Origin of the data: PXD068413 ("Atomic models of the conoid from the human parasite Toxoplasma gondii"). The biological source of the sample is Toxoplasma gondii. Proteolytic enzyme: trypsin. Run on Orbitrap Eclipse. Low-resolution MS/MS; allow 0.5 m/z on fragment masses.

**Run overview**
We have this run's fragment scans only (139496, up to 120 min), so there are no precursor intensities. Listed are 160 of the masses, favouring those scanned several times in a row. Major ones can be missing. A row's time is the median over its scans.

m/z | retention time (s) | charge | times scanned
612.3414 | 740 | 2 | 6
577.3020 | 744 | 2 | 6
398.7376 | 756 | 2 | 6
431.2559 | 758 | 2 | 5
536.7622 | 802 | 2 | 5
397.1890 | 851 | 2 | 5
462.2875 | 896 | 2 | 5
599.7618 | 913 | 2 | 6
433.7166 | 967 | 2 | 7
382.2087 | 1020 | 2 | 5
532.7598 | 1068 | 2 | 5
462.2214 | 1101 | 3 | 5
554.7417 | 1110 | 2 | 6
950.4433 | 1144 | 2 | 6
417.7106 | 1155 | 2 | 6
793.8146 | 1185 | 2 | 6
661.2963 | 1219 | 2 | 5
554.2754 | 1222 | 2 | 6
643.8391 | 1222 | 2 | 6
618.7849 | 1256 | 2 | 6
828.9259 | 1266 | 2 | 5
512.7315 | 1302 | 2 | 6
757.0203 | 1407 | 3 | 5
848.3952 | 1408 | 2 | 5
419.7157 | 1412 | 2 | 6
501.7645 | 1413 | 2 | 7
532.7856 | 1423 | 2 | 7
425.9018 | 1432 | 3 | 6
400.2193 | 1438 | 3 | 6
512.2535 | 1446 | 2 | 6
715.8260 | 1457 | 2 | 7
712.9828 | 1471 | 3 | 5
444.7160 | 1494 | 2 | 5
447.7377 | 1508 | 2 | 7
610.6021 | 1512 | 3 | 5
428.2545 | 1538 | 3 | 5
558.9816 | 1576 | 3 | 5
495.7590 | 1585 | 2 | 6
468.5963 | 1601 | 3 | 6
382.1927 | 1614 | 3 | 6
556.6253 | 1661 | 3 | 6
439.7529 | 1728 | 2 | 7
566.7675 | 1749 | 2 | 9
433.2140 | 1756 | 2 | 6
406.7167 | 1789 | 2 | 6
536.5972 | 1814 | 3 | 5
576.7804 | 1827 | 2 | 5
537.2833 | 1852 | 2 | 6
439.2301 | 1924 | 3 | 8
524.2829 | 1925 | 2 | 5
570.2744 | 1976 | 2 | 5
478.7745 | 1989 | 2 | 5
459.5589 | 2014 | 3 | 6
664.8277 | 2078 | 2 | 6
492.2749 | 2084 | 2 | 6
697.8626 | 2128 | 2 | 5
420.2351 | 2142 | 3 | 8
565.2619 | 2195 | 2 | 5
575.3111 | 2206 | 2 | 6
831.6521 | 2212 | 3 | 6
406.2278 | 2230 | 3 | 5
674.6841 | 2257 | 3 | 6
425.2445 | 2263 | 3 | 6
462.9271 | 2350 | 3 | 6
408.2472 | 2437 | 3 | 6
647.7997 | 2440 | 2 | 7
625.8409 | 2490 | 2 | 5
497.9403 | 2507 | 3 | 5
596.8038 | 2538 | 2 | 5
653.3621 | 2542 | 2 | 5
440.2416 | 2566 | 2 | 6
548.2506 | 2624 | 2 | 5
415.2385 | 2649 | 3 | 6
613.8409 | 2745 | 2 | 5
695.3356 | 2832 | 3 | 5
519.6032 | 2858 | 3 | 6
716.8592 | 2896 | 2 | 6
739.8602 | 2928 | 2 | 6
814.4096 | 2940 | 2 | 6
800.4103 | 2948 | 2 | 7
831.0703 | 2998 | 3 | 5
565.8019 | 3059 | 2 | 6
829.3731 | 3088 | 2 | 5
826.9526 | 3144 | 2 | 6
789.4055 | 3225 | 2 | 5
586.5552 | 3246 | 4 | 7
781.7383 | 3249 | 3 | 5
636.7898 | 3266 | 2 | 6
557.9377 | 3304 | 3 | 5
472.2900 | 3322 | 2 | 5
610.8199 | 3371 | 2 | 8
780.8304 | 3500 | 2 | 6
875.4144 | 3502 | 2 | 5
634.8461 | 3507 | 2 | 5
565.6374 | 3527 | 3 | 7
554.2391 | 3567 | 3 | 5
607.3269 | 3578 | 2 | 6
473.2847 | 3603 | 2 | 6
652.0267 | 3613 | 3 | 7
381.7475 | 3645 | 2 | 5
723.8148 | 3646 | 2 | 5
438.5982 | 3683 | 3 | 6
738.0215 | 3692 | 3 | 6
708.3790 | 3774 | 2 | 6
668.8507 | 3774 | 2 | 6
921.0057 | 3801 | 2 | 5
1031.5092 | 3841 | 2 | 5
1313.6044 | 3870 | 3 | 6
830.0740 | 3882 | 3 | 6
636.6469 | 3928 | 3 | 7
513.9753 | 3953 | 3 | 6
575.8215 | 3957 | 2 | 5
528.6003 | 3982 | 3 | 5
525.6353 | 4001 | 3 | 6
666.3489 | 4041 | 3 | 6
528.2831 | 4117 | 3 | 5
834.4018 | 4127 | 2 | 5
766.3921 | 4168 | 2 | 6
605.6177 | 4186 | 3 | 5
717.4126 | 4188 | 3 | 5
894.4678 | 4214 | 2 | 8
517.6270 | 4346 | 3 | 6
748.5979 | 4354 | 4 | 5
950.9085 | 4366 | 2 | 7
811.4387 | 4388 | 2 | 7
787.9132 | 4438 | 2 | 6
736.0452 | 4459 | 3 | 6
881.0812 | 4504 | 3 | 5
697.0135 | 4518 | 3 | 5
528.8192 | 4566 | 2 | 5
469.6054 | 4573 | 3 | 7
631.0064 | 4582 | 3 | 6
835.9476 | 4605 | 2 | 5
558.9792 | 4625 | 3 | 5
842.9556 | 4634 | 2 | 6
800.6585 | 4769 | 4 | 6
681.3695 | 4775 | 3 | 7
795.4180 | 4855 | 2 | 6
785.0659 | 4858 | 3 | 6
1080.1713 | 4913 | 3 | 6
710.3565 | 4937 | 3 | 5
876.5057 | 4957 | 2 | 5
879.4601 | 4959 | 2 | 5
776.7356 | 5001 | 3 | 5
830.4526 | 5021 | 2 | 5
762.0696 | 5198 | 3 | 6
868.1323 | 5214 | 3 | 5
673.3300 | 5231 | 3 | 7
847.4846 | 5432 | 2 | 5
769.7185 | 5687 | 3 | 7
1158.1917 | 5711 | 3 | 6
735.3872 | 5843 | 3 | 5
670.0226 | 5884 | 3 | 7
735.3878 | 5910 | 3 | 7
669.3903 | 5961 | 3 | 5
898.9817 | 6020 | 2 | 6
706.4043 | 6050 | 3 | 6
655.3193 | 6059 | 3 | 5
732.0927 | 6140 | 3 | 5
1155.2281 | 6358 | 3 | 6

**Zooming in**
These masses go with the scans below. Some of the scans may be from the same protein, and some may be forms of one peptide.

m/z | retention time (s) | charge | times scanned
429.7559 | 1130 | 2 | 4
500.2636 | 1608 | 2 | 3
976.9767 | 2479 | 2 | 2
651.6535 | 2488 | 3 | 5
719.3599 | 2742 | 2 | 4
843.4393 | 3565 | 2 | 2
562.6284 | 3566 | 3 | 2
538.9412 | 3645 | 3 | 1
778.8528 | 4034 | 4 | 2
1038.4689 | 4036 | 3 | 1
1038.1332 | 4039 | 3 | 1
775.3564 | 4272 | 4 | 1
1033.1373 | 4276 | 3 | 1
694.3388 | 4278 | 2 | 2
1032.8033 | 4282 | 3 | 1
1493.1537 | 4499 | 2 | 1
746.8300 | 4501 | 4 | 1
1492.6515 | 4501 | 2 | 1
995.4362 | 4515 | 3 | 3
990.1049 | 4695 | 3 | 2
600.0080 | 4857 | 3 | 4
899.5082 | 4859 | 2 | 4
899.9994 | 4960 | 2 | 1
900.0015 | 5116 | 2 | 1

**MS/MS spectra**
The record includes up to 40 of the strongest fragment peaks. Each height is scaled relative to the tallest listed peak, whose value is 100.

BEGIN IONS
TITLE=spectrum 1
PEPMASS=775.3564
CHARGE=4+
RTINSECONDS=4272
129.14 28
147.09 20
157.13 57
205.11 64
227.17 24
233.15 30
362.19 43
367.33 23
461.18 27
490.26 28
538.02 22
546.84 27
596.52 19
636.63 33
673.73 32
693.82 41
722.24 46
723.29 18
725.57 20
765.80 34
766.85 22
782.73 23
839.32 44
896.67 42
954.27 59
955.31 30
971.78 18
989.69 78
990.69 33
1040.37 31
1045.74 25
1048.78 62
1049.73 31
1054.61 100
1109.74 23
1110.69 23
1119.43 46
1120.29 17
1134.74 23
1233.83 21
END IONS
Call: TMEVSANQEEADDFSPHC[Carbamidomethyl]PSIDTFLKK with an M+2 precursor
Confidence in the match: very strong, 98%
From: Ubiquitin-like domain-containing protein (TGME49_278780, S8ESJ2)
Fragment assignments: 147.09 y1, 1048.78 y9, 673.73 y11++, 722.24 y12++, 765.80 y13++, 839.32 y14++, 896.67 y15++, 954.27 y16++, 989.69 y17++, 233.15 b2, 362.19 b3, 461.18 b4, 1119.43 b10, 129.14 y1-H2O, 1109.74 y19-H2O++, 205.11 a2, 367.33 b7++ or y6-H2O++, 636.63 y5 or y16+++, 1049.73 y9 isotope, 1120.29 b10 isotope

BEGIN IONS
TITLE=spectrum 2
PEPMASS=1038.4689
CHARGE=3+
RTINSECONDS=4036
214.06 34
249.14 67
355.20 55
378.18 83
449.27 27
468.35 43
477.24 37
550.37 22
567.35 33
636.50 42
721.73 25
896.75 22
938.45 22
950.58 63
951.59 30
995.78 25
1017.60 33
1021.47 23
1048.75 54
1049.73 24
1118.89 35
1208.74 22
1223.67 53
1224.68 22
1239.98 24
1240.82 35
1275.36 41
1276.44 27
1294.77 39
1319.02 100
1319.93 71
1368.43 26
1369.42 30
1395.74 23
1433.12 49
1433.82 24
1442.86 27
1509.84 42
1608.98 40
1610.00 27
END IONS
Call: TM[Oxidation]EVSANQEEADDFSPHC[Carbamidomethyl]PSIDTFLKK with an M+1 precursor
Confidence in the match: moderate, 80%
Next best: TM[Oxidation]EVSAN[Deamidated]QEEADDFSPHC[Carbamidomethyl]PSIDTFLKK [very weak, 5%]
From: Ubiquitin-like domain-containing protein (TGME49_278780, S8ESJ2)
Fragment assignments, assuming the first: 636.50 y5, 951.59 y8, 1048.75 y9, 1208.74 y10, 1442.86 y12, 896.75 y15++, 1118.89 y19++, 1239.98 y21++, 1275.36 y22++, 1319.02 y23++, 1368.43 y24++, 1433.12 y25++, 249.14 b2, 378.18 b3, 477.24 b4, 449.27 a4, 1049.73 y9 isotope

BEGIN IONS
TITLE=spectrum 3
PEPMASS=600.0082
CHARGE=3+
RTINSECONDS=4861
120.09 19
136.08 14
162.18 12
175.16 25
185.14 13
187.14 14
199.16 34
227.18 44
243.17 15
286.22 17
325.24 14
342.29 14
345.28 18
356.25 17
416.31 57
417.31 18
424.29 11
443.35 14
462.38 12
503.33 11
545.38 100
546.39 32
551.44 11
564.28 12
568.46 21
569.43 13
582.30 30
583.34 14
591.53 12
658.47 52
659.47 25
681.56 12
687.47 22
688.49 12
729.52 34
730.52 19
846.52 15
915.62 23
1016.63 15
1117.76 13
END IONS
Call: LLVNQITTGEALEAAVR
Confidence in the match: very strong, 99%
From: Ubiquitin-like domain-containing protein (TGME49_278780, S8ESJ2)
Fragment assignments: 175.16 y1, 345.28 y3, 416.31 y4, 545.38 y5, 658.47 y6, 729.52 y7, 915.62 y9, 1016.63 y10, 1117.76 y11, 227.18 b2, 568.46 b5, 681.56 b6, 199.16 a2, 417.31 y4 isotope, 546.39 y5 isotope, 659.47 y6 isotope, 730.52 y7 isotope

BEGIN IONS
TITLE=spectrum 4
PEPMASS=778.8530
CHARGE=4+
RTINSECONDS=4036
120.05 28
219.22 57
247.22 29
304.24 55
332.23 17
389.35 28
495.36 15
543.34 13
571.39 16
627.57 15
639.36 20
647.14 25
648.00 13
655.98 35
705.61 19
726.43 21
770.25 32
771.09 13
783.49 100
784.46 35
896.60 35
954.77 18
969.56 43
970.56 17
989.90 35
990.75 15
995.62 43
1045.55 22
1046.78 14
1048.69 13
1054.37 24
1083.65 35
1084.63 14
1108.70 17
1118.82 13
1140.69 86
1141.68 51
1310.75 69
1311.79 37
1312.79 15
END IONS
Call: TM[Oxidation]EVSANQEEADDFSPHC[Carbamidomethyl]PSIDTFLKK
Confidence in the match: weak, 60%
From: Ubiquitin-like domain-containing protein (TGME49_278780, S8ESJ2), if the peptide is right
Fragment assignments: 1048.69 y9, 896.60 y15++, 989.90 y17++, 1054.37 y18++, 1118.82 y19++, 783.49 b14-H2O++, 120.05 F immonium

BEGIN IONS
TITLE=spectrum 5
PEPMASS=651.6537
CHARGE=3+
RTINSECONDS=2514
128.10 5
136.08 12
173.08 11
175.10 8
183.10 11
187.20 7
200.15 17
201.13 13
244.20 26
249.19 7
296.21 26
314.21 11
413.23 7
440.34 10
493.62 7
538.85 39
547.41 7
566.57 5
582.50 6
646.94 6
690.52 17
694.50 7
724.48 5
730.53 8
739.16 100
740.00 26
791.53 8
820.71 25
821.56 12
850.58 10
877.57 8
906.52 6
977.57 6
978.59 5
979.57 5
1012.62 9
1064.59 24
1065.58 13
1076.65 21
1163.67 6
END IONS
Call: VTLYPSEVSADEKETER
Confidence in the match: very strong, 99%
From: Ubiquitin-like domain-containing protein (TGME49_278780, S8ESJ2)
Fragment assignments: 175.10 y1, 791.53 y6, 906.52 y7, 977.57 y8, 1064.59 y9, 1163.67 y10, 582.50 y10++, 646.94 y11++, 690.52 y12++, 739.16 y13++, 820.71 y14++, 547.41 y14+++, 314.21 b3, 183.10 b2-H2O, 296.21 b3-H2O, 173.08 a2, 136.08 Y immonium, 1065.58 y9 isotope

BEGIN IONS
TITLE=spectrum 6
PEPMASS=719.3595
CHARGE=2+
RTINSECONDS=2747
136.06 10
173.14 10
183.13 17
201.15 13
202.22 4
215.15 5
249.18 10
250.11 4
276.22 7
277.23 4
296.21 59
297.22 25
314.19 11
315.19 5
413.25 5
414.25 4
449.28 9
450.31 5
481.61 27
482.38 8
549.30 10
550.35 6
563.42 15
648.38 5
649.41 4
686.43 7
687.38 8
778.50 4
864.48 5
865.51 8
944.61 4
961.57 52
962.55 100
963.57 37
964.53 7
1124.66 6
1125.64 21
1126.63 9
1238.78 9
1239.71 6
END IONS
Against scan 5, this peptide measures about 515.23 Da lighter. Shared peaks include scan 5's b3. Shifted by that mass, divided by the ion's charge: that scan's y6 to 276.22 (y2 here), y9 to 549.30 (y5 here), y10 to 648.38 (y6 here), y13++ to 481.61 (y9++ here).
Call: VTLYPSEVSADEK
Confidence in the match: very strong, 99%
From: Ubiquitin-like domain-containing protein (TGME49_278780, S8ESJ2)
Fragment assignments: 276.22 y2, 549.30 y5, 648.38 y6, 864.48 y8, 961.57 y9, 481.61 y9++, 1124.66 y10, 201.15 b2, 314.19 b3, 944.61 y9-NH3, 183.13 b2-H2O, 296.21 b3-H2O, 173.14 a2, 449.28 a4, 136.06 Y immonium

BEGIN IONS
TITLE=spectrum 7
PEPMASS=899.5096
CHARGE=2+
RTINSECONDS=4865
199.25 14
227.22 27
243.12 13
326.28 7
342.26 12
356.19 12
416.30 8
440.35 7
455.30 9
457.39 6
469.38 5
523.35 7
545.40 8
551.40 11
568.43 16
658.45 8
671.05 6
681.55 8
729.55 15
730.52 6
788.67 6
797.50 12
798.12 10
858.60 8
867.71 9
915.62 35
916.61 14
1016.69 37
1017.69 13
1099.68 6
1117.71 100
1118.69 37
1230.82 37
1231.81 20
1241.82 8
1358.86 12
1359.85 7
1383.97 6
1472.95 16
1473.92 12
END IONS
The same neutral mass as scan 3, in a different charge state and at about the same time. Shared peaks include that scan's b6, y4, y5, y6, y7, y9, y10 and y11.
Call: LLVNQITTGEALEAAVR
Confidence in the match: very strong, 99%
From: Ubiquitin-like domain-containing protein (TGME49_278780, S8ESJ2)
Fragment assignments: 416.30 y4, 545.40 y5, 658.45 y6, 729.55 y7, 858.60 y8, 915.62 y9, 1016.69 y10, 1117.71 y11, 1230.82 y12, 1358.86 y13, 1472.95 y14, 227.22 b2, 326.28 b3, 440.35 b4, 568.43 b5, 681.55 b6, 1099.68 y11-H2O, 671.05 y13-H2O++, 551.40 b5-NH3, 199.25 a2, 730.52 y7 isotope, 916.61 y9 isotope, 1017.69 y10 isotope, 1118.69 y11 isotope, 1231.81 y12 isotope, 1359.85 y13 isotope, 1473.92 y14 isotope

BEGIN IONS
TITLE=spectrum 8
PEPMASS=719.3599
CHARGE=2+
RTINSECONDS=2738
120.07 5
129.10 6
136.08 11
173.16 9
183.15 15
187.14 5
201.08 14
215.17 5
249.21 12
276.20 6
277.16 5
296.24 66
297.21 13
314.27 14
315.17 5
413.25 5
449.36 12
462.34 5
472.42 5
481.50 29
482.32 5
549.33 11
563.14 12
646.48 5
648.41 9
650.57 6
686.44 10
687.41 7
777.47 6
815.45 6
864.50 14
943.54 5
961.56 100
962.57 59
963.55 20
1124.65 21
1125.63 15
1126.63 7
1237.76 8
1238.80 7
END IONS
The same precursor as scan 6 and at about the same time. The peaks in common include scan 6's b3, y2, y5, y6, y8, y9, y9++ and y10.
Call: VTLYPSEVSADEK
Confidence in the match: very strong, 99%
From: Ubiquitin-like domain-containing protein (TGME49_278780, S8ESJ2)
Fragment assignments: 276.20 y2, 462.34 y4, 549.33 y5, 648.41 y6, 777.47 y7, 864.50 y8, 961.56 y9, 481.50 y9++, 1124.65 y10, 563.14 y10++, 1237.76 y11, 201.08 b2, 314.27 b3, 129.10 y1-H2O, 943.54 y9-H2O, 472.42 y9-H2O++, 183.15 b2-H2O, 296.24 b3-H2O, 173.16 a2, 449.36 a4, 136.08 Y immonium, 962.57 y9 isotope, 1125.63 y10 isotope, 1238.80 y11 isotope

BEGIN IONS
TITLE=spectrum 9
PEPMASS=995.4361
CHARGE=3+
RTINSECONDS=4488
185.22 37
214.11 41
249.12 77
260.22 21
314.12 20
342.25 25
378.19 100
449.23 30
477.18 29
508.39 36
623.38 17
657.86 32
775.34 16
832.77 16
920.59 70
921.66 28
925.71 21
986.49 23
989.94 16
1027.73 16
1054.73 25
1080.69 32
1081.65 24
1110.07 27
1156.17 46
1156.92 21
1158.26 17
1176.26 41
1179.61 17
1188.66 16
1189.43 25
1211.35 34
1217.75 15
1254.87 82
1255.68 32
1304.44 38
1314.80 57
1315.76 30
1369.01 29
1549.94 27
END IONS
Call: TM[Oxidation]EVSANQEEADDFSPHC[Carbamidomethyl]PSIDTFLK
Confidence in the match: very strong, 99%
From: Ubiquitin-like domain-containing protein (TGME49_278780, S8ESJ2)
Fragment assignments: 260.22 y2, 508.39 y4, 623.38 y5, 920.59 y8, 1080.69 y9, 1217.75 y10, 1314.80 y11, 657.86 y11++, 775.34 y13++, 832.77 y14++, 925.71 y16++, 1054.73 y18++, 1211.35 y21++, 1254.87 y22++, 1304.44 y23++, 1369.01 y24++, 249.12 b2, 378.19 b3, 477.18 b4, 449.23 a4, 921.66 y8 isotope, 1315.76 y11 isotope

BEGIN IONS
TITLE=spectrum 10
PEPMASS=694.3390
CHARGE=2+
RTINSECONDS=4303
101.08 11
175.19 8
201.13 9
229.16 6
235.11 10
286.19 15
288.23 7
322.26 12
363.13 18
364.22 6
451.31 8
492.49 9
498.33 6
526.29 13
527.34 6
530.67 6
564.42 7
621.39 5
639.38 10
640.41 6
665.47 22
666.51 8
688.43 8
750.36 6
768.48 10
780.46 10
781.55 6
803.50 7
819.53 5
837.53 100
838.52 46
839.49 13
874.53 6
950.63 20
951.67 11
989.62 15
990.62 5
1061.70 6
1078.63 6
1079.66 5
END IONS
Call: DLGLDADGVEDIR
Confidence in the match: very strong, 99%
From: Ubiquitin-like domain-containing protein (TGME49_278780, S8ESJ2)
Fragment assignments: 175.19 y1, 288.23 y2, 688.43 y6, 803.50 y7, 874.53 y8, 989.62 y9, 229.16 b2, 286.19 b3, 201.13 a2, 990.62 y9 isotope

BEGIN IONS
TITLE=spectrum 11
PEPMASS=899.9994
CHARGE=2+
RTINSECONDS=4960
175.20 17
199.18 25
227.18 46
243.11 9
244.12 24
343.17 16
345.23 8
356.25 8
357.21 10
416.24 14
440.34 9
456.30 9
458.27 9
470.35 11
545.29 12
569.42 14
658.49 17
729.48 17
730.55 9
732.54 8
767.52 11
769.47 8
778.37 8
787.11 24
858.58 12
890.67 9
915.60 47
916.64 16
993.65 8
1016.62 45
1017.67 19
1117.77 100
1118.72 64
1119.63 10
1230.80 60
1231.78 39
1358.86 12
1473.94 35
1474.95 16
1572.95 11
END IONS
Relative to scan 7, this peptide measures about 0.98 Da heavier. Shared peaks include scan 7's y6, y7, y8, y9, y10, y11, y12 and y13.
Call: LLVN[Deamidated]QITTGEALEAAVR
Confidence in the match: weak, 60%
Next best: LLVNQ[Deamidated]ITTGEALEAAVR [weak, 40%]
From: Ubiquitin-like domain-containing protein (TGME49_278780, S8ESJ2)
Fragment assignments, assuming the first: 175.20 y1, 345.23 y3, 416.24 y4, 545.29 y5, 658.49 y6, 729.48 y7, 858.58 y8, 915.60 y9, 458.27 y9++, 1016.62 y10, 1117.77 y11, 1230.80 y12, 1358.86 y13, 1473.94 y14, 1572.95 y15, 787.11 y15++, 227.18 b2, 569.42 b5, 199.18 a2, 730.55 y7 isotope, 916.64 y9 isotope, 1017.67 y10 isotope, 1118.72 y11 isotope, 1231.78 y12 isotope, 1474.95 y14 isotope

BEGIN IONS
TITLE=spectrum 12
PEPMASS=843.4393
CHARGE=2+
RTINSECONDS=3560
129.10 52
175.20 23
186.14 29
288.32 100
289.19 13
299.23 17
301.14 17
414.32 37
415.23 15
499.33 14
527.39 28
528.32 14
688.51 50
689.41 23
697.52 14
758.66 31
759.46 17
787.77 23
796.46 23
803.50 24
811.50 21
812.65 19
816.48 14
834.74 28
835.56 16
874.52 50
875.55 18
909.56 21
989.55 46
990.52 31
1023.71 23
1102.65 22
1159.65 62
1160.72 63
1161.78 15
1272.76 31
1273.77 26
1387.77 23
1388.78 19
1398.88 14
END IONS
Relative to scan 10, this peptide measures about 298.20 Da heavier. Shared peaks include that scan's y1, y2, y6, y7, y8 and y9. Moved by the same mass: scan 10's b2 to 527.39 (b5 here).
Call: IGKDLGLDADGVEDIR
Confidence in the match: very strong, 99%
From: Ubiquitin-like domain-containing protein (TGME49_278780, S8ESJ2)
Fragment assignments: 175.20 y1, 288.32 y2, 688.51 y6, 803.50 y7, 874.52 y8, 989.55 y9, 1102.65 y10, 1159.65 y11, 1272.76 y12, 1387.77 y13, 758.66 y14++, 299.23 b3, 414.32 b4, 527.39 b5, 697.52 b7, 1398.88 b14, 499.33 a5, 834.74 parent-H2O++, 689.41 y6 isotope, 875.55 y8 isotope, 990.52 y9 isotope, 1273.77 y12 isotope, 1388.78 y13 isotope

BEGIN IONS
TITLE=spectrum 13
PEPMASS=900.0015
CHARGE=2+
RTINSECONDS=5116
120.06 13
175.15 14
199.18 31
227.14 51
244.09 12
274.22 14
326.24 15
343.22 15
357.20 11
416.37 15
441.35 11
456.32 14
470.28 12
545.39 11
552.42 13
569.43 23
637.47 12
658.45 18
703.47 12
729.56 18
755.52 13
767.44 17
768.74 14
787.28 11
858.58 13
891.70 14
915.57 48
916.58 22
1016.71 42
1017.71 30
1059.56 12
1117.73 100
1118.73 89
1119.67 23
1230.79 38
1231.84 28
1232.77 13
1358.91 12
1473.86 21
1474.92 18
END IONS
Compared with scan 7, this peptide measures about 0.98 Da heavier. Recurring here: that scan's y6, y7, y8, y9, y10, y11, y12 and y13.
Call: LLVN[Deamidated]QITTGEALEAAVR
Confidence in the match: very strong, 98%
From: Ubiquitin-like domain-containing protein (TGME49_278780, S8ESJ2)
Fragment assignments: 175.15 y1, 274.22 y2, 416.37 y4, 545.39 y5, 658.45 y6, 729.56 y7, 858.58 y8, 915.57 y9, 1016.71 y10, 1117.73 y11, 1230.79 y12, 1358.91 y13, 1473.86 y14, 787.28 y15++, 227.14 b2, 326.24 b3, 441.35 b4, 569.43 b5, 552.42 b5-NH3, 199.18 a2, 755.52 a7, 916.58 y9 isotope, 1017.71 y10 isotope, 1118.73 y11 isotope, 1231.84 y12 isotope, 1474.92 y14 isotope

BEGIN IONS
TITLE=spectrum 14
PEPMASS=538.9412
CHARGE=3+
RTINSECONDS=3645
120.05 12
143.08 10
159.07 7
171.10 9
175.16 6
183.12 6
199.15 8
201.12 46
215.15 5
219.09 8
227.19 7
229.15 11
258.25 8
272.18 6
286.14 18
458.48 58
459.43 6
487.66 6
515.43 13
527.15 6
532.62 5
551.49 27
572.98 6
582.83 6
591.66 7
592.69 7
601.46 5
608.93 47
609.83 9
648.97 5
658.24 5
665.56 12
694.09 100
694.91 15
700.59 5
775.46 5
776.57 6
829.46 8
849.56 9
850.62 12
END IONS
Relative to scan 10, the neutral mass is about 227.14 Da heavier. Recurring here: that scan's b2, b3 and y1. Shifted by that mass: scan 10's y2 to 515.43 (y4 here).
Call: DLGLDADGVEDIRAR
Confidence in the match: very strong, 99%
From: Ubiquitin-like domain-containing protein (TGME49_278780, S8ESJ2)
Fragment assignments: 175.16 y1, 515.43 y4, 458.48 y8++, 551.49 y10++, 608.93 y11++, 665.56 y12++, 694.09 y13++, 229.15 b2, 286.14 b3, 201.12 a2

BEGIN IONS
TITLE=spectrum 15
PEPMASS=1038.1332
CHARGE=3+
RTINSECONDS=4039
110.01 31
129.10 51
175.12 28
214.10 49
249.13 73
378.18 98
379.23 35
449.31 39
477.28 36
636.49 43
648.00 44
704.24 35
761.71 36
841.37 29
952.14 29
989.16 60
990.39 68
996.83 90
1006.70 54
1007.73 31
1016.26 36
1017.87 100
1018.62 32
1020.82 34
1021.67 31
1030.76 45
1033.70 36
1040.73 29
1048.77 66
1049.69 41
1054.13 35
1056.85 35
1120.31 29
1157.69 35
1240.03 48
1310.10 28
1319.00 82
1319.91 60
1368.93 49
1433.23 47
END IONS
Relative to scan 9, the neutral mass is about 128.09 Da heavier. Recurring here: scan 9's b2, b3 and b4. Moved by the same mass, divided by the ion's charge: that scan's y4 to 636.49 (y5 here), y8 to 1048.77 (y9 here), y22++ to 1319.00 (y23++ here).
Call: TM[Oxidation]EVSANQEEADDFSPHC[Carbamidomethyl]PSIDTFLKK
Confidence in the match: strong, 90%
From: Ubiquitin-like domain-containing protein (TGME49_278780, S8ESJ2)
Fragment assignments: 636.49 y5, 1048.77 y9, 1054.13 y18++, 1240.03 y21++, 1319.00 y23++, 249.13 b2, 378.18 b3, 477.28 b4, 129.10 y1-H2O, 110.01 H immonium, 379.23 b3 isotope, 1049.69 y9 isotope

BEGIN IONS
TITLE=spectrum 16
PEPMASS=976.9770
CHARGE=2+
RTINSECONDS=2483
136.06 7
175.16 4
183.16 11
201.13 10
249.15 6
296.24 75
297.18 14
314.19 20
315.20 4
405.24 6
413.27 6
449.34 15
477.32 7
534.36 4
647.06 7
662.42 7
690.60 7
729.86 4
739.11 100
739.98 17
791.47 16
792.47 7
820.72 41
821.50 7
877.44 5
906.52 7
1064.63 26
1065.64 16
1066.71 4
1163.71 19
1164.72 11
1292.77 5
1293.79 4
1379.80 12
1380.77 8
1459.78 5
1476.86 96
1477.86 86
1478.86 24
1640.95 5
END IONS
The same neutral mass as scan 5, in a different charge state. Recurring here: that scan's y6, y7, y9, y10, y11++, y12++, y13++ and y14++.
Call: VTLYPSEVSADEKETER
Confidence in the match: very strong, 99%
From: Ubiquitin-like domain-containing protein (TGME49_278780, S8ESJ2)
Fragment assignments: 175.16 y1, 405.24 y3, 534.36 y4, 662.42 y5, 791.47 y6, 906.52 y7, 1064.63 y9, 1163.71 y10, 1292.77 y11, 647.06 y11++, 1379.80 y12, 690.60 y12++, 1476.86 y13, 739.11 y13++, 820.72 y14++, 201.13 b2, 314.19 b3, 477.32 b4, 1459.78 y13-NH3, 729.86 y13-H2O++, 183.16 b2-H2O, 296.24 b3-H2O, 449.34 a4, 136.06 Y immonium, 792.47 y6 isotope, 1065.64 y9 isotope, 1164.72 y10 isotope, 1293.79 y11 isotope, 1380.77 y12 isotope, 1477.86 y13 isotope

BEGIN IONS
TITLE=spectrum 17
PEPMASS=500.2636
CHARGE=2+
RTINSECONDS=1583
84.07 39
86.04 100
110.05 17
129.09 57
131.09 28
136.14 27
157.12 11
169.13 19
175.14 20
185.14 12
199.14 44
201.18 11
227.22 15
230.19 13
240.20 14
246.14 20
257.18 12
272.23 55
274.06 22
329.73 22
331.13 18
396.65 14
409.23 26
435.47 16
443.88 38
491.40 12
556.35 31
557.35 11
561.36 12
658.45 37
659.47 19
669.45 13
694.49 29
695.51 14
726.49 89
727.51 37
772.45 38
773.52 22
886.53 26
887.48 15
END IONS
Call: LC[Carbamidomethyl]GLFHPR
Confidence in the match: very strong, 99%
From: Ubiquitin-like domain-containing protein (TGME49_278780, S8ESJ2)
Fragment assignments: 175.14 y1, 272.23 y2, 409.23 y3, 556.35 y4, 669.45 y5, 726.49 y6, 886.53 y7, 443.88 y7++, 274.06 b2, 331.13 b3, 157.12 y1-H2O, 246.14 a2, 491.40 parent-H2O++, 110.05 H immonium, 557.35 y4 isotope, 727.51 y6 isotope, 887.48 y7 isotope

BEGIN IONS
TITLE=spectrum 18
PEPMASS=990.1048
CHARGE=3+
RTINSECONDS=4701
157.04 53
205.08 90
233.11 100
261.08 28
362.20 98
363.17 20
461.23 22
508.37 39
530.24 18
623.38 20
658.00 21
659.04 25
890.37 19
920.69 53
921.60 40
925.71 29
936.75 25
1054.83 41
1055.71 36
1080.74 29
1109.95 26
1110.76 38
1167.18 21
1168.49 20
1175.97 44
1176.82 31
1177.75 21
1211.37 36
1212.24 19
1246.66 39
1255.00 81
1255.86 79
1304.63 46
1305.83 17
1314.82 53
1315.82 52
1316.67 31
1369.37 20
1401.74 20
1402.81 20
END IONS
Against scan 9, this peptide measures about 15.99 Da lighter. Recurring here: scan 9's y8, y9, y11, y11++, y16++, y18++, y21++ and y22++. Shifted by that mass: that scan's b2 to 233.11, b3 to 362.20, b4 to 461.23.
Call: TMEVSANQEEADDFSPHC[Carbamidomethyl]PSIDTFLK
Confidence in the match: very strong, 99%
From: Ubiquitin-like domain-containing protein (TGME49_278780, S8ESJ2)
Fragment assignments: 508.37 y4, 623.38 y5, 920.69 y8, 1080.74 y9, 1314.82 y11, 658.00 y11++, 1401.74 y12, 890.37 y15++, 925.71 y16++, 1054.83 y18++, 1175.97 y20++, 1211.37 y21++, 1255.00 y22++, 233.11 b2, 362.20 b3, 461.23 b4, 530.24 b5-H2O, 1402.81 b25-H2O++, 205.08 a2, 1109.95 y19-H2O++ or y19-NH3++, 363.17 b3 isotope, 1315.82 y11 isotope

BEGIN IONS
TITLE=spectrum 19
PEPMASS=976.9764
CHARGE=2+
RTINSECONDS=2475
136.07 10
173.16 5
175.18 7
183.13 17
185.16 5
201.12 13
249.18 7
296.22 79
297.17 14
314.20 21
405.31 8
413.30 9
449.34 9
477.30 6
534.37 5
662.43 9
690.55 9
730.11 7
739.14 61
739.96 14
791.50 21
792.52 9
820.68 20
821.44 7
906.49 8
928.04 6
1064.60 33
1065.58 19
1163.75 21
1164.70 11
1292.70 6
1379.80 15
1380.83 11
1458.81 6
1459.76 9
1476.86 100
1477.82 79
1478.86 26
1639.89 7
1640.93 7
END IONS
Same neutral mass as scan 5, at another charge. Shared peaks include scan 5's y1, y6, y7, y9, y10, y12++, y13++ and y14++.
Call: VTLYPSEVSADEKETER
Confidence in the match: very strong, 99%
From: Ubiquitin-like domain-containing protein (TGME49_278780, S8ESJ2)
Fragment assignments: 175.18 y1, 405.31 y3, 534.37 y4, 662.43 y5, 791.50 y6, 906.49 y7, 1064.60 y9, 1163.75 y10, 1292.70 y11, 1379.80 y12, 690.55 y12++, 1476.86 y13, 739.14 y13++, 1639.89 y14, 820.68 y14++, 201.12 b2, 314.20 b3, 477.30 b4, 1458.81 y13-H2O, 1459.76 y13-NH3, 730.11 y13-H2O++, 183.13 b2-H2O, 296.22 b3-H2O, 173.16 a2, 449.34 a4, 136.07 Y immonium, 792.52 y6 isotope, 1065.58 y9 isotope, 1164.70 y10 isotope, 1380.83 y12 isotope, 1477.82 y13 isotope, 1640.93 y14 isotope

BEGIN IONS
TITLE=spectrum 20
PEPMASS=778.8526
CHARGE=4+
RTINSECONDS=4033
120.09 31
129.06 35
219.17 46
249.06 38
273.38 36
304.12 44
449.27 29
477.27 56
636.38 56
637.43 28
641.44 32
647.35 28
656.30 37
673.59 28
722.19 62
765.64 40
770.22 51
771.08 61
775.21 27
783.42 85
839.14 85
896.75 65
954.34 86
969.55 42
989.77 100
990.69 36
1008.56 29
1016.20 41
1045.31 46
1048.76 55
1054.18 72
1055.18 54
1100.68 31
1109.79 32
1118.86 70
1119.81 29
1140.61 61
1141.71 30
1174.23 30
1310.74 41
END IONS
The same neutral mass as scan 15, at another charge and at about the same time. The peaks in common include scan 15's b2, b4, y5, y9 and y18++.
Call: TM[Oxidation]EVSANQEEADDFSPHC[Carbamidomethyl]PSIDTFLKK
Confidence in the match: very strong, 99%
From: Ubiquitin-like domain-containing protein (TGME49_278780, S8ESJ2)
Fragment assignments: 636.38 y5, 1048.76 y9, 673.59 y11++, 722.19 y12++, 765.64 y13++, 839.14 y14++, 896.75 y15++, 954.34 y16++, 1054.18 y18++, 1118.86 y19++, 249.06 b2, 477.27 b4, 129.06 y1-H2O, 783.42 b14-H2O++, 449.27 a4, 989.77 y17++ or b26+++, 120.09 F immonium, 637.43 y5 isotope

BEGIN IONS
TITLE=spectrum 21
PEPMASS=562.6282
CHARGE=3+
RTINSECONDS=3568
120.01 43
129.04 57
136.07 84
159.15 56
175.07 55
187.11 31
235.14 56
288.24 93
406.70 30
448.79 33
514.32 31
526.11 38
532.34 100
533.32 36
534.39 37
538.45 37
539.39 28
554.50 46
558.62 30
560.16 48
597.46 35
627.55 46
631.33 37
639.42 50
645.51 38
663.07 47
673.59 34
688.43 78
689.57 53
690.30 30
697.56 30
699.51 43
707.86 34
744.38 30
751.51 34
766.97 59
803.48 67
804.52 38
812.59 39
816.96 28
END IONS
Same neutral mass as scan 12, at another charge and at about the same time. Recurring here: that scan's b7, y1, y2, y6 and y7.
Call: IGKDLGLDADGVEDIR
Confidence in the match: very strong, 99%
From: Ubiquitin-like domain-containing protein (TGME49_278780, S8ESJ2)
Fragment assignments: 175.07 y1, 288.24 y2, 532.34 y4, 631.33 y5, 688.43 y6, 803.48 y7, 697.56 b7, 812.59 b8, 406.70 b8++, 533.32 y4 isotope, 804.52 y7 isotope

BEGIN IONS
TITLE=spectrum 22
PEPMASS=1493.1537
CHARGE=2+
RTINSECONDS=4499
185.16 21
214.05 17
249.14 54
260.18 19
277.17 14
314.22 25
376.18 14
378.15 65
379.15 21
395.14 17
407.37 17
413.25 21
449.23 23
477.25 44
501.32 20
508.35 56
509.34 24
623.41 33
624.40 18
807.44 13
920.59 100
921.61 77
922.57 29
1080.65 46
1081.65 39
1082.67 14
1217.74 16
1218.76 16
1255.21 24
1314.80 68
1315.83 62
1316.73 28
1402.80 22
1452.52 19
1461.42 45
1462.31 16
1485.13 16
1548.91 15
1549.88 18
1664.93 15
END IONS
Call: TM[Oxidation]EVSANQEEADDFSPHC[Carbamidomethyl]PSIDTFLK with an M+1 precursor
Confidence in the match: very strong, 98%
From: Ubiquitin-like domain-containing protein (TGME49_278780, S8ESJ2)
Fragment assignments: 260.18 y2, 407.37 y3, 508.35 y4, 623.41 y5, 920.59 y8, 1080.65 y9, 1217.74 y10, 1314.80 y11, 1548.91 y13, 249.14 b2, 378.15 b3, 477.25 b4, 449.23 a4, 379.15 b3 isotope, 509.34 y4 isotope, 1081.65 y9 isotope, 1315.83 y11 isotope, 1549.88 y13 isotope

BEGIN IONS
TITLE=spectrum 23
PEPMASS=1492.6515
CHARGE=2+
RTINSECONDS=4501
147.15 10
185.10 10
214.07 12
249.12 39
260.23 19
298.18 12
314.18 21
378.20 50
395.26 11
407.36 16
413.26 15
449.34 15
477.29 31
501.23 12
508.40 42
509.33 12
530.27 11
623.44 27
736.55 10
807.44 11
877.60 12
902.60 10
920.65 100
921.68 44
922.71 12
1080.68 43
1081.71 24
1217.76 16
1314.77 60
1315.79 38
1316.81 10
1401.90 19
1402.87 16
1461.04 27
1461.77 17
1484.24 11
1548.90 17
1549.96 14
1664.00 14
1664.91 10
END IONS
Same neutral mass as scan 9, at another charge and at about the same time. The peaks in common include scan 9's b4, y2, y4, y5, y8, y9, y10 and y11.
Call: TM[Oxidation]EVSANQEEADDFSPHC[Carbamidomethyl]PSIDTFLK
Confidence in the match: very strong, 99%
From: Ubiquitin-like domain-containing protein (TGME49_278780, S8ESJ2)
Fragment assignments: 147.15 y1, 260.23 y2, 407.36 y3, 508.40 y4, 623.44 y5, 736.55 y6, 920.65 y8, 1080.68 y9, 1217.76 y10, 1314.77 y11, 1401.90 y12, 1548.90 y13, 1664.00 y14, 249.12 b2, 378.20 b3, 477.29 b4, 877.60 b8, 902.60 y8-H2O, 449.34 a4, 509.33 y4 isotope, 921.68 y8 isotope, 1081.71 y9 isotope, 1315.79 y11 isotope, 1402.87 y12 isotope, 1549.96 y13 isotope, 1664.91 y14 isotope

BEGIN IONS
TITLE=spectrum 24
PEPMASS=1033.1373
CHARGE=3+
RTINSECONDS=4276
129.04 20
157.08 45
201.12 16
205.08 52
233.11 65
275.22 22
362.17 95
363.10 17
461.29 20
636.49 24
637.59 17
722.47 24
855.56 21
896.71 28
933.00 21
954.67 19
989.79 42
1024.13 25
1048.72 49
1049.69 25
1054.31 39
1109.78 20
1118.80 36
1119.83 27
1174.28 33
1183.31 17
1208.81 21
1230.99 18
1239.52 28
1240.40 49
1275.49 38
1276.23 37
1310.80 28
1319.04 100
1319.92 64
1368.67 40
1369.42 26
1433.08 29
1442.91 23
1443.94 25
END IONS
Call: TMEVSANQEEADDFSPHC[Carbamidomethyl]PSIDTFLKK with an M+1 precursor
Confidence in the match: strong, 95%
From: Ubiquitin-like domain-containing protein (TGME49_278780, S8ESJ2)
Fragment assignments: 275.22 y2, 636.49 y5, 1048.72 y9, 1208.81 y10, 1442.91 y12, 896.71 y15++, 989.79 y17++, 1054.31 y18++, 1118.80 y19++, 1239.52 y21++, 1275.49 y22++, 1319.04 y23++, 1433.08 y25++, 233.11 b2, 362.17 b3, 461.29 b4, 1109.78 y19-H2O++, 205.08 a2, 363.10 b3 isotope, 1049.69 y9 isotope, 1443.94 y12 isotope

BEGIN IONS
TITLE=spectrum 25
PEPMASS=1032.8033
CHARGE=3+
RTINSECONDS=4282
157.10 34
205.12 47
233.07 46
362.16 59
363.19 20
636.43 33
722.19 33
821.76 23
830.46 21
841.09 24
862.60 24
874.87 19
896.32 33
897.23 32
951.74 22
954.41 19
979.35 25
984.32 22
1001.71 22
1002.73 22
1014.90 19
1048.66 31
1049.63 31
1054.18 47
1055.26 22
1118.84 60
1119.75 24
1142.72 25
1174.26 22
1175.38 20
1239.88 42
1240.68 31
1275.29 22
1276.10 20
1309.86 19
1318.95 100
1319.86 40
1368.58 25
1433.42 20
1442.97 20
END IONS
Relative to scan 15, this peptide measures about 15.99 Da lighter. Recurring here: scan 15's y5, y9, y18++, y21++ and y23++. Shifted by that mass: that scan's b2 to 233.07, b3 to 362.16.
Call: TMEVSANQEEADDFSPHC[Carbamidomethyl]PSIDTFLKK
Confidence in the match: very strong, 99%
From: Ubiquitin-like domain-containing protein (TGME49_278780, S8ESJ2)
Fragment assignments: 636.43 y5, 951.74 y8, 1048.66 y9, 1442.97 y12, 722.19 y12++, 896.32 y15++, 954.41 y16++, 1054.18 y18++, 1118.84 y19++, 1239.88 y21++, 1275.29 y22++, 1318.95 y23++, 1368.58 y24++, 233.07 b2, 362.16 b3, 984.32 b26+++, 1309.86 y23-H2O++, 205.12 a2, 363.19 b3 isotope

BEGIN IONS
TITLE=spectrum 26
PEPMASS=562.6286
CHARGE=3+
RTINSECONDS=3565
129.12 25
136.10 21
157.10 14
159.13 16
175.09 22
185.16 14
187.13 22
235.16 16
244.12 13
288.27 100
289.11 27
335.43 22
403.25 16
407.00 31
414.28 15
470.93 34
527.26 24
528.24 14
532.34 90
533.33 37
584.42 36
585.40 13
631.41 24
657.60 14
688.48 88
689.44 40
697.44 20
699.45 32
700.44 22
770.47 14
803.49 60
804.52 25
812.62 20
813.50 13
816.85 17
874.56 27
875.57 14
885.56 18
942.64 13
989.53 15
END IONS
Same neutral mass as scan 12, at another charge and at about the same time. The peaks in common include that scan's b5, b7, y1, y2, y6, y7, y8 and y9.
Call: IGKDLGLDADGVEDIR
Confidence in the match: very strong, 99%
From: Ubiquitin-like domain-containing protein (TGME49_278780, S8ESJ2)
Fragment assignments: 175.09 y1, 288.27 y2, 403.25 y3, 532.34 y4, 631.41 y5, 688.48 y6, 803.49 y7, 874.56 y8, 989.53 y9, 414.28 b4, 527.26 b5, 584.42 b6, 697.44 b7, 812.62 b8, 407.00 b8++, 157.10 y1-H2O, 533.33 y4 isotope, 585.40 b6 isotope, 689.44 y6 isotope, 804.52 y7 isotope, 813.50 b8 isotope, 875.57 y8 isotope

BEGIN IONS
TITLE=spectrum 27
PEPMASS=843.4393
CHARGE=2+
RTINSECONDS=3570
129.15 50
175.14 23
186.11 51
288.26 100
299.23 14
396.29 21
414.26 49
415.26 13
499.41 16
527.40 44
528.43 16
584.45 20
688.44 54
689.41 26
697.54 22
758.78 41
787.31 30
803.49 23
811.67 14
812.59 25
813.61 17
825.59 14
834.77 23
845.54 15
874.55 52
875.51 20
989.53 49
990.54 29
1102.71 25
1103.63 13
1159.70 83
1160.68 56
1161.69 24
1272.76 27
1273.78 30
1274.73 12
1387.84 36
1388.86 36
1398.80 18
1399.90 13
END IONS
Same precursor as scan 12 and at about the same time. Shared peaks include scan 12's y7, y8, y9, y10, y11, y12, y13 and y14++.
Call: IGKDLGLDADGVEDIR
Confidence in the match: very strong, 99%
From: Ubiquitin-like domain-containing protein (TGME49_278780, S8ESJ2)
Fragment assignments: 175.14 y1, 288.26 y2, 688.44 y6, 803.49 y7, 874.55 y8, 989.53 y9, 1102.71 y10, 1159.70 y11, 1272.76 y12, 1387.84 y13, 758.78 y14++, 787.31 y15++, 299.23 b3, 414.26 b4, 527.40 b5, 584.45 b6, 697.54 b7, 812.59 b8, 1398.80 b14, 396.29 b4-H2O, 499.41 a5, 834.77 parent-H2O++, 415.26 b4 isotope, 528.43 b5 isotope, 689.41 y6 isotope, 813.61 b8 isotope, 875.51 y8 isotope, 990.54 y9 isotope, 1103.63 y10 isotope, 1160.68 y11 isotope, 1388.86 y13 isotope, 1399.90 b14 isotope

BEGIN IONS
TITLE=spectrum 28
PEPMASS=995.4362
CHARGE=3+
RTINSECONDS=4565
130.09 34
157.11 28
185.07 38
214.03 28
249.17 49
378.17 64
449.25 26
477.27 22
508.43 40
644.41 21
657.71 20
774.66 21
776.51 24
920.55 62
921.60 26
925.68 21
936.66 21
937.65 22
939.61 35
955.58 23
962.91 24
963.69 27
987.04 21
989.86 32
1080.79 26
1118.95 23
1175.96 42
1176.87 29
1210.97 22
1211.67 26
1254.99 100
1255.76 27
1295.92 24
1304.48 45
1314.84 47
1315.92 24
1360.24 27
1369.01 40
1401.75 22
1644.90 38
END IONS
Same precursor as scan 9. Recurring here: scan 9's y4, y8, y11, y16++, y21++, y22++, y23++ and y24++.
Call: TM[Oxidation]EVSANQEEADDFSPHC[Carbamidomethyl]PSIDTFLK
Confidence in the match: very strong, 99%
From: Ubiquitin-like domain-containing protein (TGME49_278780, S8ESJ2)
Fragment assignments: 508.43 y4, 920.55 y8, 1314.84 y11, 1401.75 y12, 925.68 y16++, 1118.95 y19++, 1175.96 y20++, 1210.97 y21++, 1254.99 y22++, 1304.48 y23++, 1369.01 y24++, 249.17 b2, 378.17 b3, 477.27 b4, 449.25 a4, 921.60 y8 isotope, 1315.92 y11 isotope

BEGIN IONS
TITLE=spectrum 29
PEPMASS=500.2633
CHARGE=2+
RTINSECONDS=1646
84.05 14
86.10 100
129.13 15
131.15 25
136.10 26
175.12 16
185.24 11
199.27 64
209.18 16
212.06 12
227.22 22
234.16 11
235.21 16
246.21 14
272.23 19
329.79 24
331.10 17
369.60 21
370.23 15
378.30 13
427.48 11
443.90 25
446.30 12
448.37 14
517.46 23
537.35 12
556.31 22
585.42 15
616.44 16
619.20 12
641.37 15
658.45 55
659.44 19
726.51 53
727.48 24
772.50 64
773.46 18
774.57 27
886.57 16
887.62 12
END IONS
Same precursor as scan 17. Shared peaks include scan 17's b3, y1, y2, y4, y6, y7 and y7++.
Call: LC[Carbamidomethyl]GLFHPR
Confidence in the match: very strong, 99%
From: Ubiquitin-like domain-containing protein (TGME49_278780, S8ESJ2)
Fragment assignments: 175.12 y1, 272.23 y2, 556.31 y4, 726.51 y6, 886.57 y7, 443.90 y7++, 331.10 b3, 246.21 a2, 727.48 y6 isotope

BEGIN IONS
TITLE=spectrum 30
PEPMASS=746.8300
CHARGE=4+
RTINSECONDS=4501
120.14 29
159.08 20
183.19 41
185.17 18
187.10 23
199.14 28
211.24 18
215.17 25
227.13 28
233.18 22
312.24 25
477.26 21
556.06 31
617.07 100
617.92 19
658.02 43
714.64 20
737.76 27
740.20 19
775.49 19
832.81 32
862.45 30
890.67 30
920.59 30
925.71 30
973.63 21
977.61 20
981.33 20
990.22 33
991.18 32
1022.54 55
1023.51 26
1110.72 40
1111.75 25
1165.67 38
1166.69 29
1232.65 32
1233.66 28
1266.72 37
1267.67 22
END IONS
Same neutral mass as scan 28, in a different charge state. Recurring here: that scan's b4, y8 and y16++.
Call: TM[Oxidation]EVSANQEEADDFSPHC[Carbamidomethyl]PSIDTFLK
Confidence in the match: strong, 90%
From: Ubiquitin-like domain-containing protein (TGME49_278780, S8ESJ2)
Fragment assignments: 312.24 y5++, 920.59 y8, 658.02 y11++, 832.81 y14++, 925.71 y16++, 990.22 y17++, 477.26 b4, 120.14 F immonium

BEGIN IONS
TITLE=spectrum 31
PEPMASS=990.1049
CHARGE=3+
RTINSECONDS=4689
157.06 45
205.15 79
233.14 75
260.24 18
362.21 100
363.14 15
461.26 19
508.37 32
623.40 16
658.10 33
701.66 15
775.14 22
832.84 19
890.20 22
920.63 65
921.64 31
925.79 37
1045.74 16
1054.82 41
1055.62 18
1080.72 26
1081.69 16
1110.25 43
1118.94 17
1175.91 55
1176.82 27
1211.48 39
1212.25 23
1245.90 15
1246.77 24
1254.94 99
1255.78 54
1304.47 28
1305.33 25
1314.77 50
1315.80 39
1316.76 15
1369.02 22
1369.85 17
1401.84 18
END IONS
The same precursor as scan 18 and at about the same time. Shared peaks include scan 18's y11++, y12, y15++, y16++, y18++, y20++, y21++ and y22++.
Call: TMEVSANQEEADDFSPHC[Carbamidomethyl]PSIDTFLK
Confidence in the match: very strong, 99%
From: Ubiquitin-like domain-containing protein (TGME49_278780, S8ESJ2)
Fragment assignments: 260.24 y2, 508.37 y4, 623.40 y5, 920.63 y8, 1080.72 y9, 1314.77 y11, 658.10 y11++, 1401.84 y12, 775.14 y13++, 832.84 y14++, 890.20 y15++, 925.79 y16++, 1054.82 y18++, 1118.94 y19++, 1175.91 y20++, 1211.48 y21++, 1254.94 y22++, 1304.47 y23++, 1369.02 y24++, 233.14 b2, 362.21 b3, 461.26 b4, 1045.74 y18-H2O++, 1245.90 y22-H2O++, 205.15 a2, 701.66 y12++ or b13-H2O++, 363.14 b3 isotope, 921.64 y8 isotope, 1081.69 y9 isotope, 1315.80 y11 isotope

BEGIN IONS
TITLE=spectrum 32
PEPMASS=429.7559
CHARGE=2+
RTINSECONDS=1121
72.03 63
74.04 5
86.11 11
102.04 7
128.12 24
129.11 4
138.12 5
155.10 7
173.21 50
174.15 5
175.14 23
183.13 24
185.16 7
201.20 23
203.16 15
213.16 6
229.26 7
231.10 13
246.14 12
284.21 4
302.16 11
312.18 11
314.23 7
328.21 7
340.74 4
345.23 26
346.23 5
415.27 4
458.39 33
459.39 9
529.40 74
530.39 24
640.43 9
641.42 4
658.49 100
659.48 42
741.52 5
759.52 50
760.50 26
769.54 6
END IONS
Call: VTEAIVAR
Confidence in the match: very strong, 99%
From: Ubiquitin-like domain-containing protein (TGME49_278780, S8ESJ2)
Fragment assignments: 175.14 y1, 246.14 y2, 345.23 y3, 458.39 y4, 529.40 y5, 658.49 y6, 759.52 y7, 201.20 b2, 229.26 y2-NH3, 328.21 y3-NH3, 640.43 y6-H2O, 741.52 y7-H2O, 183.13 b2-H2O, 312.18 b3-H2O, 173.21 a2, 302.16 a3, 86.11 L/I immonium, 459.39 y4 isotope, 530.39 y5 isotope, 659.48 y6 isotope, 760.50 y7 isotope

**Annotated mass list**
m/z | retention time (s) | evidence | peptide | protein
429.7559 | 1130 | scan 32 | VTEAIVAR | Ubiquitin-like domain-containing protein (S8ESJ2)
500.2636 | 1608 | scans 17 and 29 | LC[Carbamidomethyl]GLFHPR | Ubiquitin-like domain-containing protein (S8ESJ2)
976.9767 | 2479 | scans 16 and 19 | VTLYPSEVSADEKETER | Ubiquitin-like domain-containing protein (S8ESJ2)
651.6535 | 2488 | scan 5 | VTLYPSEVSADEKETER | Ubiquitin-like domain-containing protein (S8ESJ2)
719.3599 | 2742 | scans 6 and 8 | VTLYPSEVSADEK | Ubiquitin-like domain-containing protein (S8ESJ2)
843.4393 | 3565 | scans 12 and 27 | IGKDLGLDADGVEDIR | Ubiquitin-like domain-containing protein (S8ESJ2)
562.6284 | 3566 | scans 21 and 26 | IGKDLGLDADGVEDIR | Ubiquitin-like domain-containing protein (S8ESJ2)
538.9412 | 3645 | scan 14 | DLGLDADGVEDIRAR | Ubiquitin-like domain-containing protein (S8ESJ2)
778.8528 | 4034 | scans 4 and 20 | TM[Oxidation]EVSANQEEADDFSPHC[Carbamidomethyl]PSIDTFLKK | Ubiquitin-like domain-containing protein (S8ESJ2)
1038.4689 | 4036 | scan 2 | TM[Oxidation]EVSANQEEADDFSPHC[Carbamidomethyl]PSIDTFLKK with an M+1 precursor (uncertain) | Ubiquitin-like domain-containing protein (S8ESJ2)
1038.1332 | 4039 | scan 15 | TM[Oxidation]EVSANQEEADDFSPHC[Carbamidomethyl]PSIDTFLKK | Ubiquitin-like domain-containing protein (S8ESJ2)
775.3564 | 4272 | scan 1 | TMEVSANQEEADDFSPHC[Carbamidomethyl]PSIDTFLKK with an M+2 precursor | Ubiquitin-like domain-containing protein (S8ESJ2)
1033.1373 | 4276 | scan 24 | TMEVSANQEEADDFSPHC[Carbamidomethyl]PSIDTFLKK with an M+1 precursor | Ubiquitin-like domain-containing protein (S8ESJ2)
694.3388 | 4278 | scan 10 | DLGLDADGVEDIR | Ubiquitin-like domain-containing protein (S8ESJ2)
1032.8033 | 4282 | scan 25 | TMEVSANQEEADDFSPHC[Carbamidomethyl]PSIDTFLKK | Ubiquitin-like domain-containing protein (S8ESJ2)
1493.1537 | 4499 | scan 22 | TM[Oxidation]EVSANQEEADDFSPHC[Carbamidomethyl]PSIDTFLK with an M+1 precursor | Ubiquitin-like domain-containing protein (S8ESJ2)
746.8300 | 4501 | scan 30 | TM[Oxidation]EVSANQEEADDFSPHC[Carbamidomethyl]PSIDTFLK | Ubiquitin-like domain-containing protein (S8ESJ2)
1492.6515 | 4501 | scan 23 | TM[Oxidation]EVSANQEEADDFSPHC[Carbamidomethyl]PSIDTFLK | Ubiquitin-like domain-containing protein (S8ESJ2)
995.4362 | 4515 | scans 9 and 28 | TM[Oxidation]EVSANQEEADDFSPHC[Carbamidomethyl]PSIDTFLK | Ubiquitin-like domain-containing protein (S8ESJ2)
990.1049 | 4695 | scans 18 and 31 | TMEVSANQEEADDFSPHC[Carbamidomethyl]PSIDTFLK | Ubiquitin-like domain-containing protein (S8ESJ2)
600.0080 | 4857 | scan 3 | LLVNQITTGEALEAAVR | Ubiquitin-like domain-containing protein (S8ESJ2)
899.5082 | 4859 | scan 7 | LLVNQITTGEALEAAVR | Ubiquitin-like domain-containing protein (S8ESJ2)
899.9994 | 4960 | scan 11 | LLVN[Deamidated]QITTGEALEAAVR (site uncertain) | Ubiquitin-like domain-containing protein (S8ESJ2)
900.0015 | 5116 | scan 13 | LLVN[Deamidated]QITTGEALEAAVR | Ubiquitin-like domain-containing protein (S8ESJ2)

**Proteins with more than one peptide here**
- Scans 1, 2, 3, 5, 6, 7, 8, 9, 10, 11, 12, 13, 14, 15, 16, 17, 18, 19, 20, 21, 22, 23, 24, 25, 26, 27, 28, 29, 30, 31 and 32: 10 peptides of Ubiquitin-like domain-containing protein (TGME49_278780, S8ESJ2). These scans cover residues 16-94 and 98-113 of its 433 residues. Scan 4 may belong here too.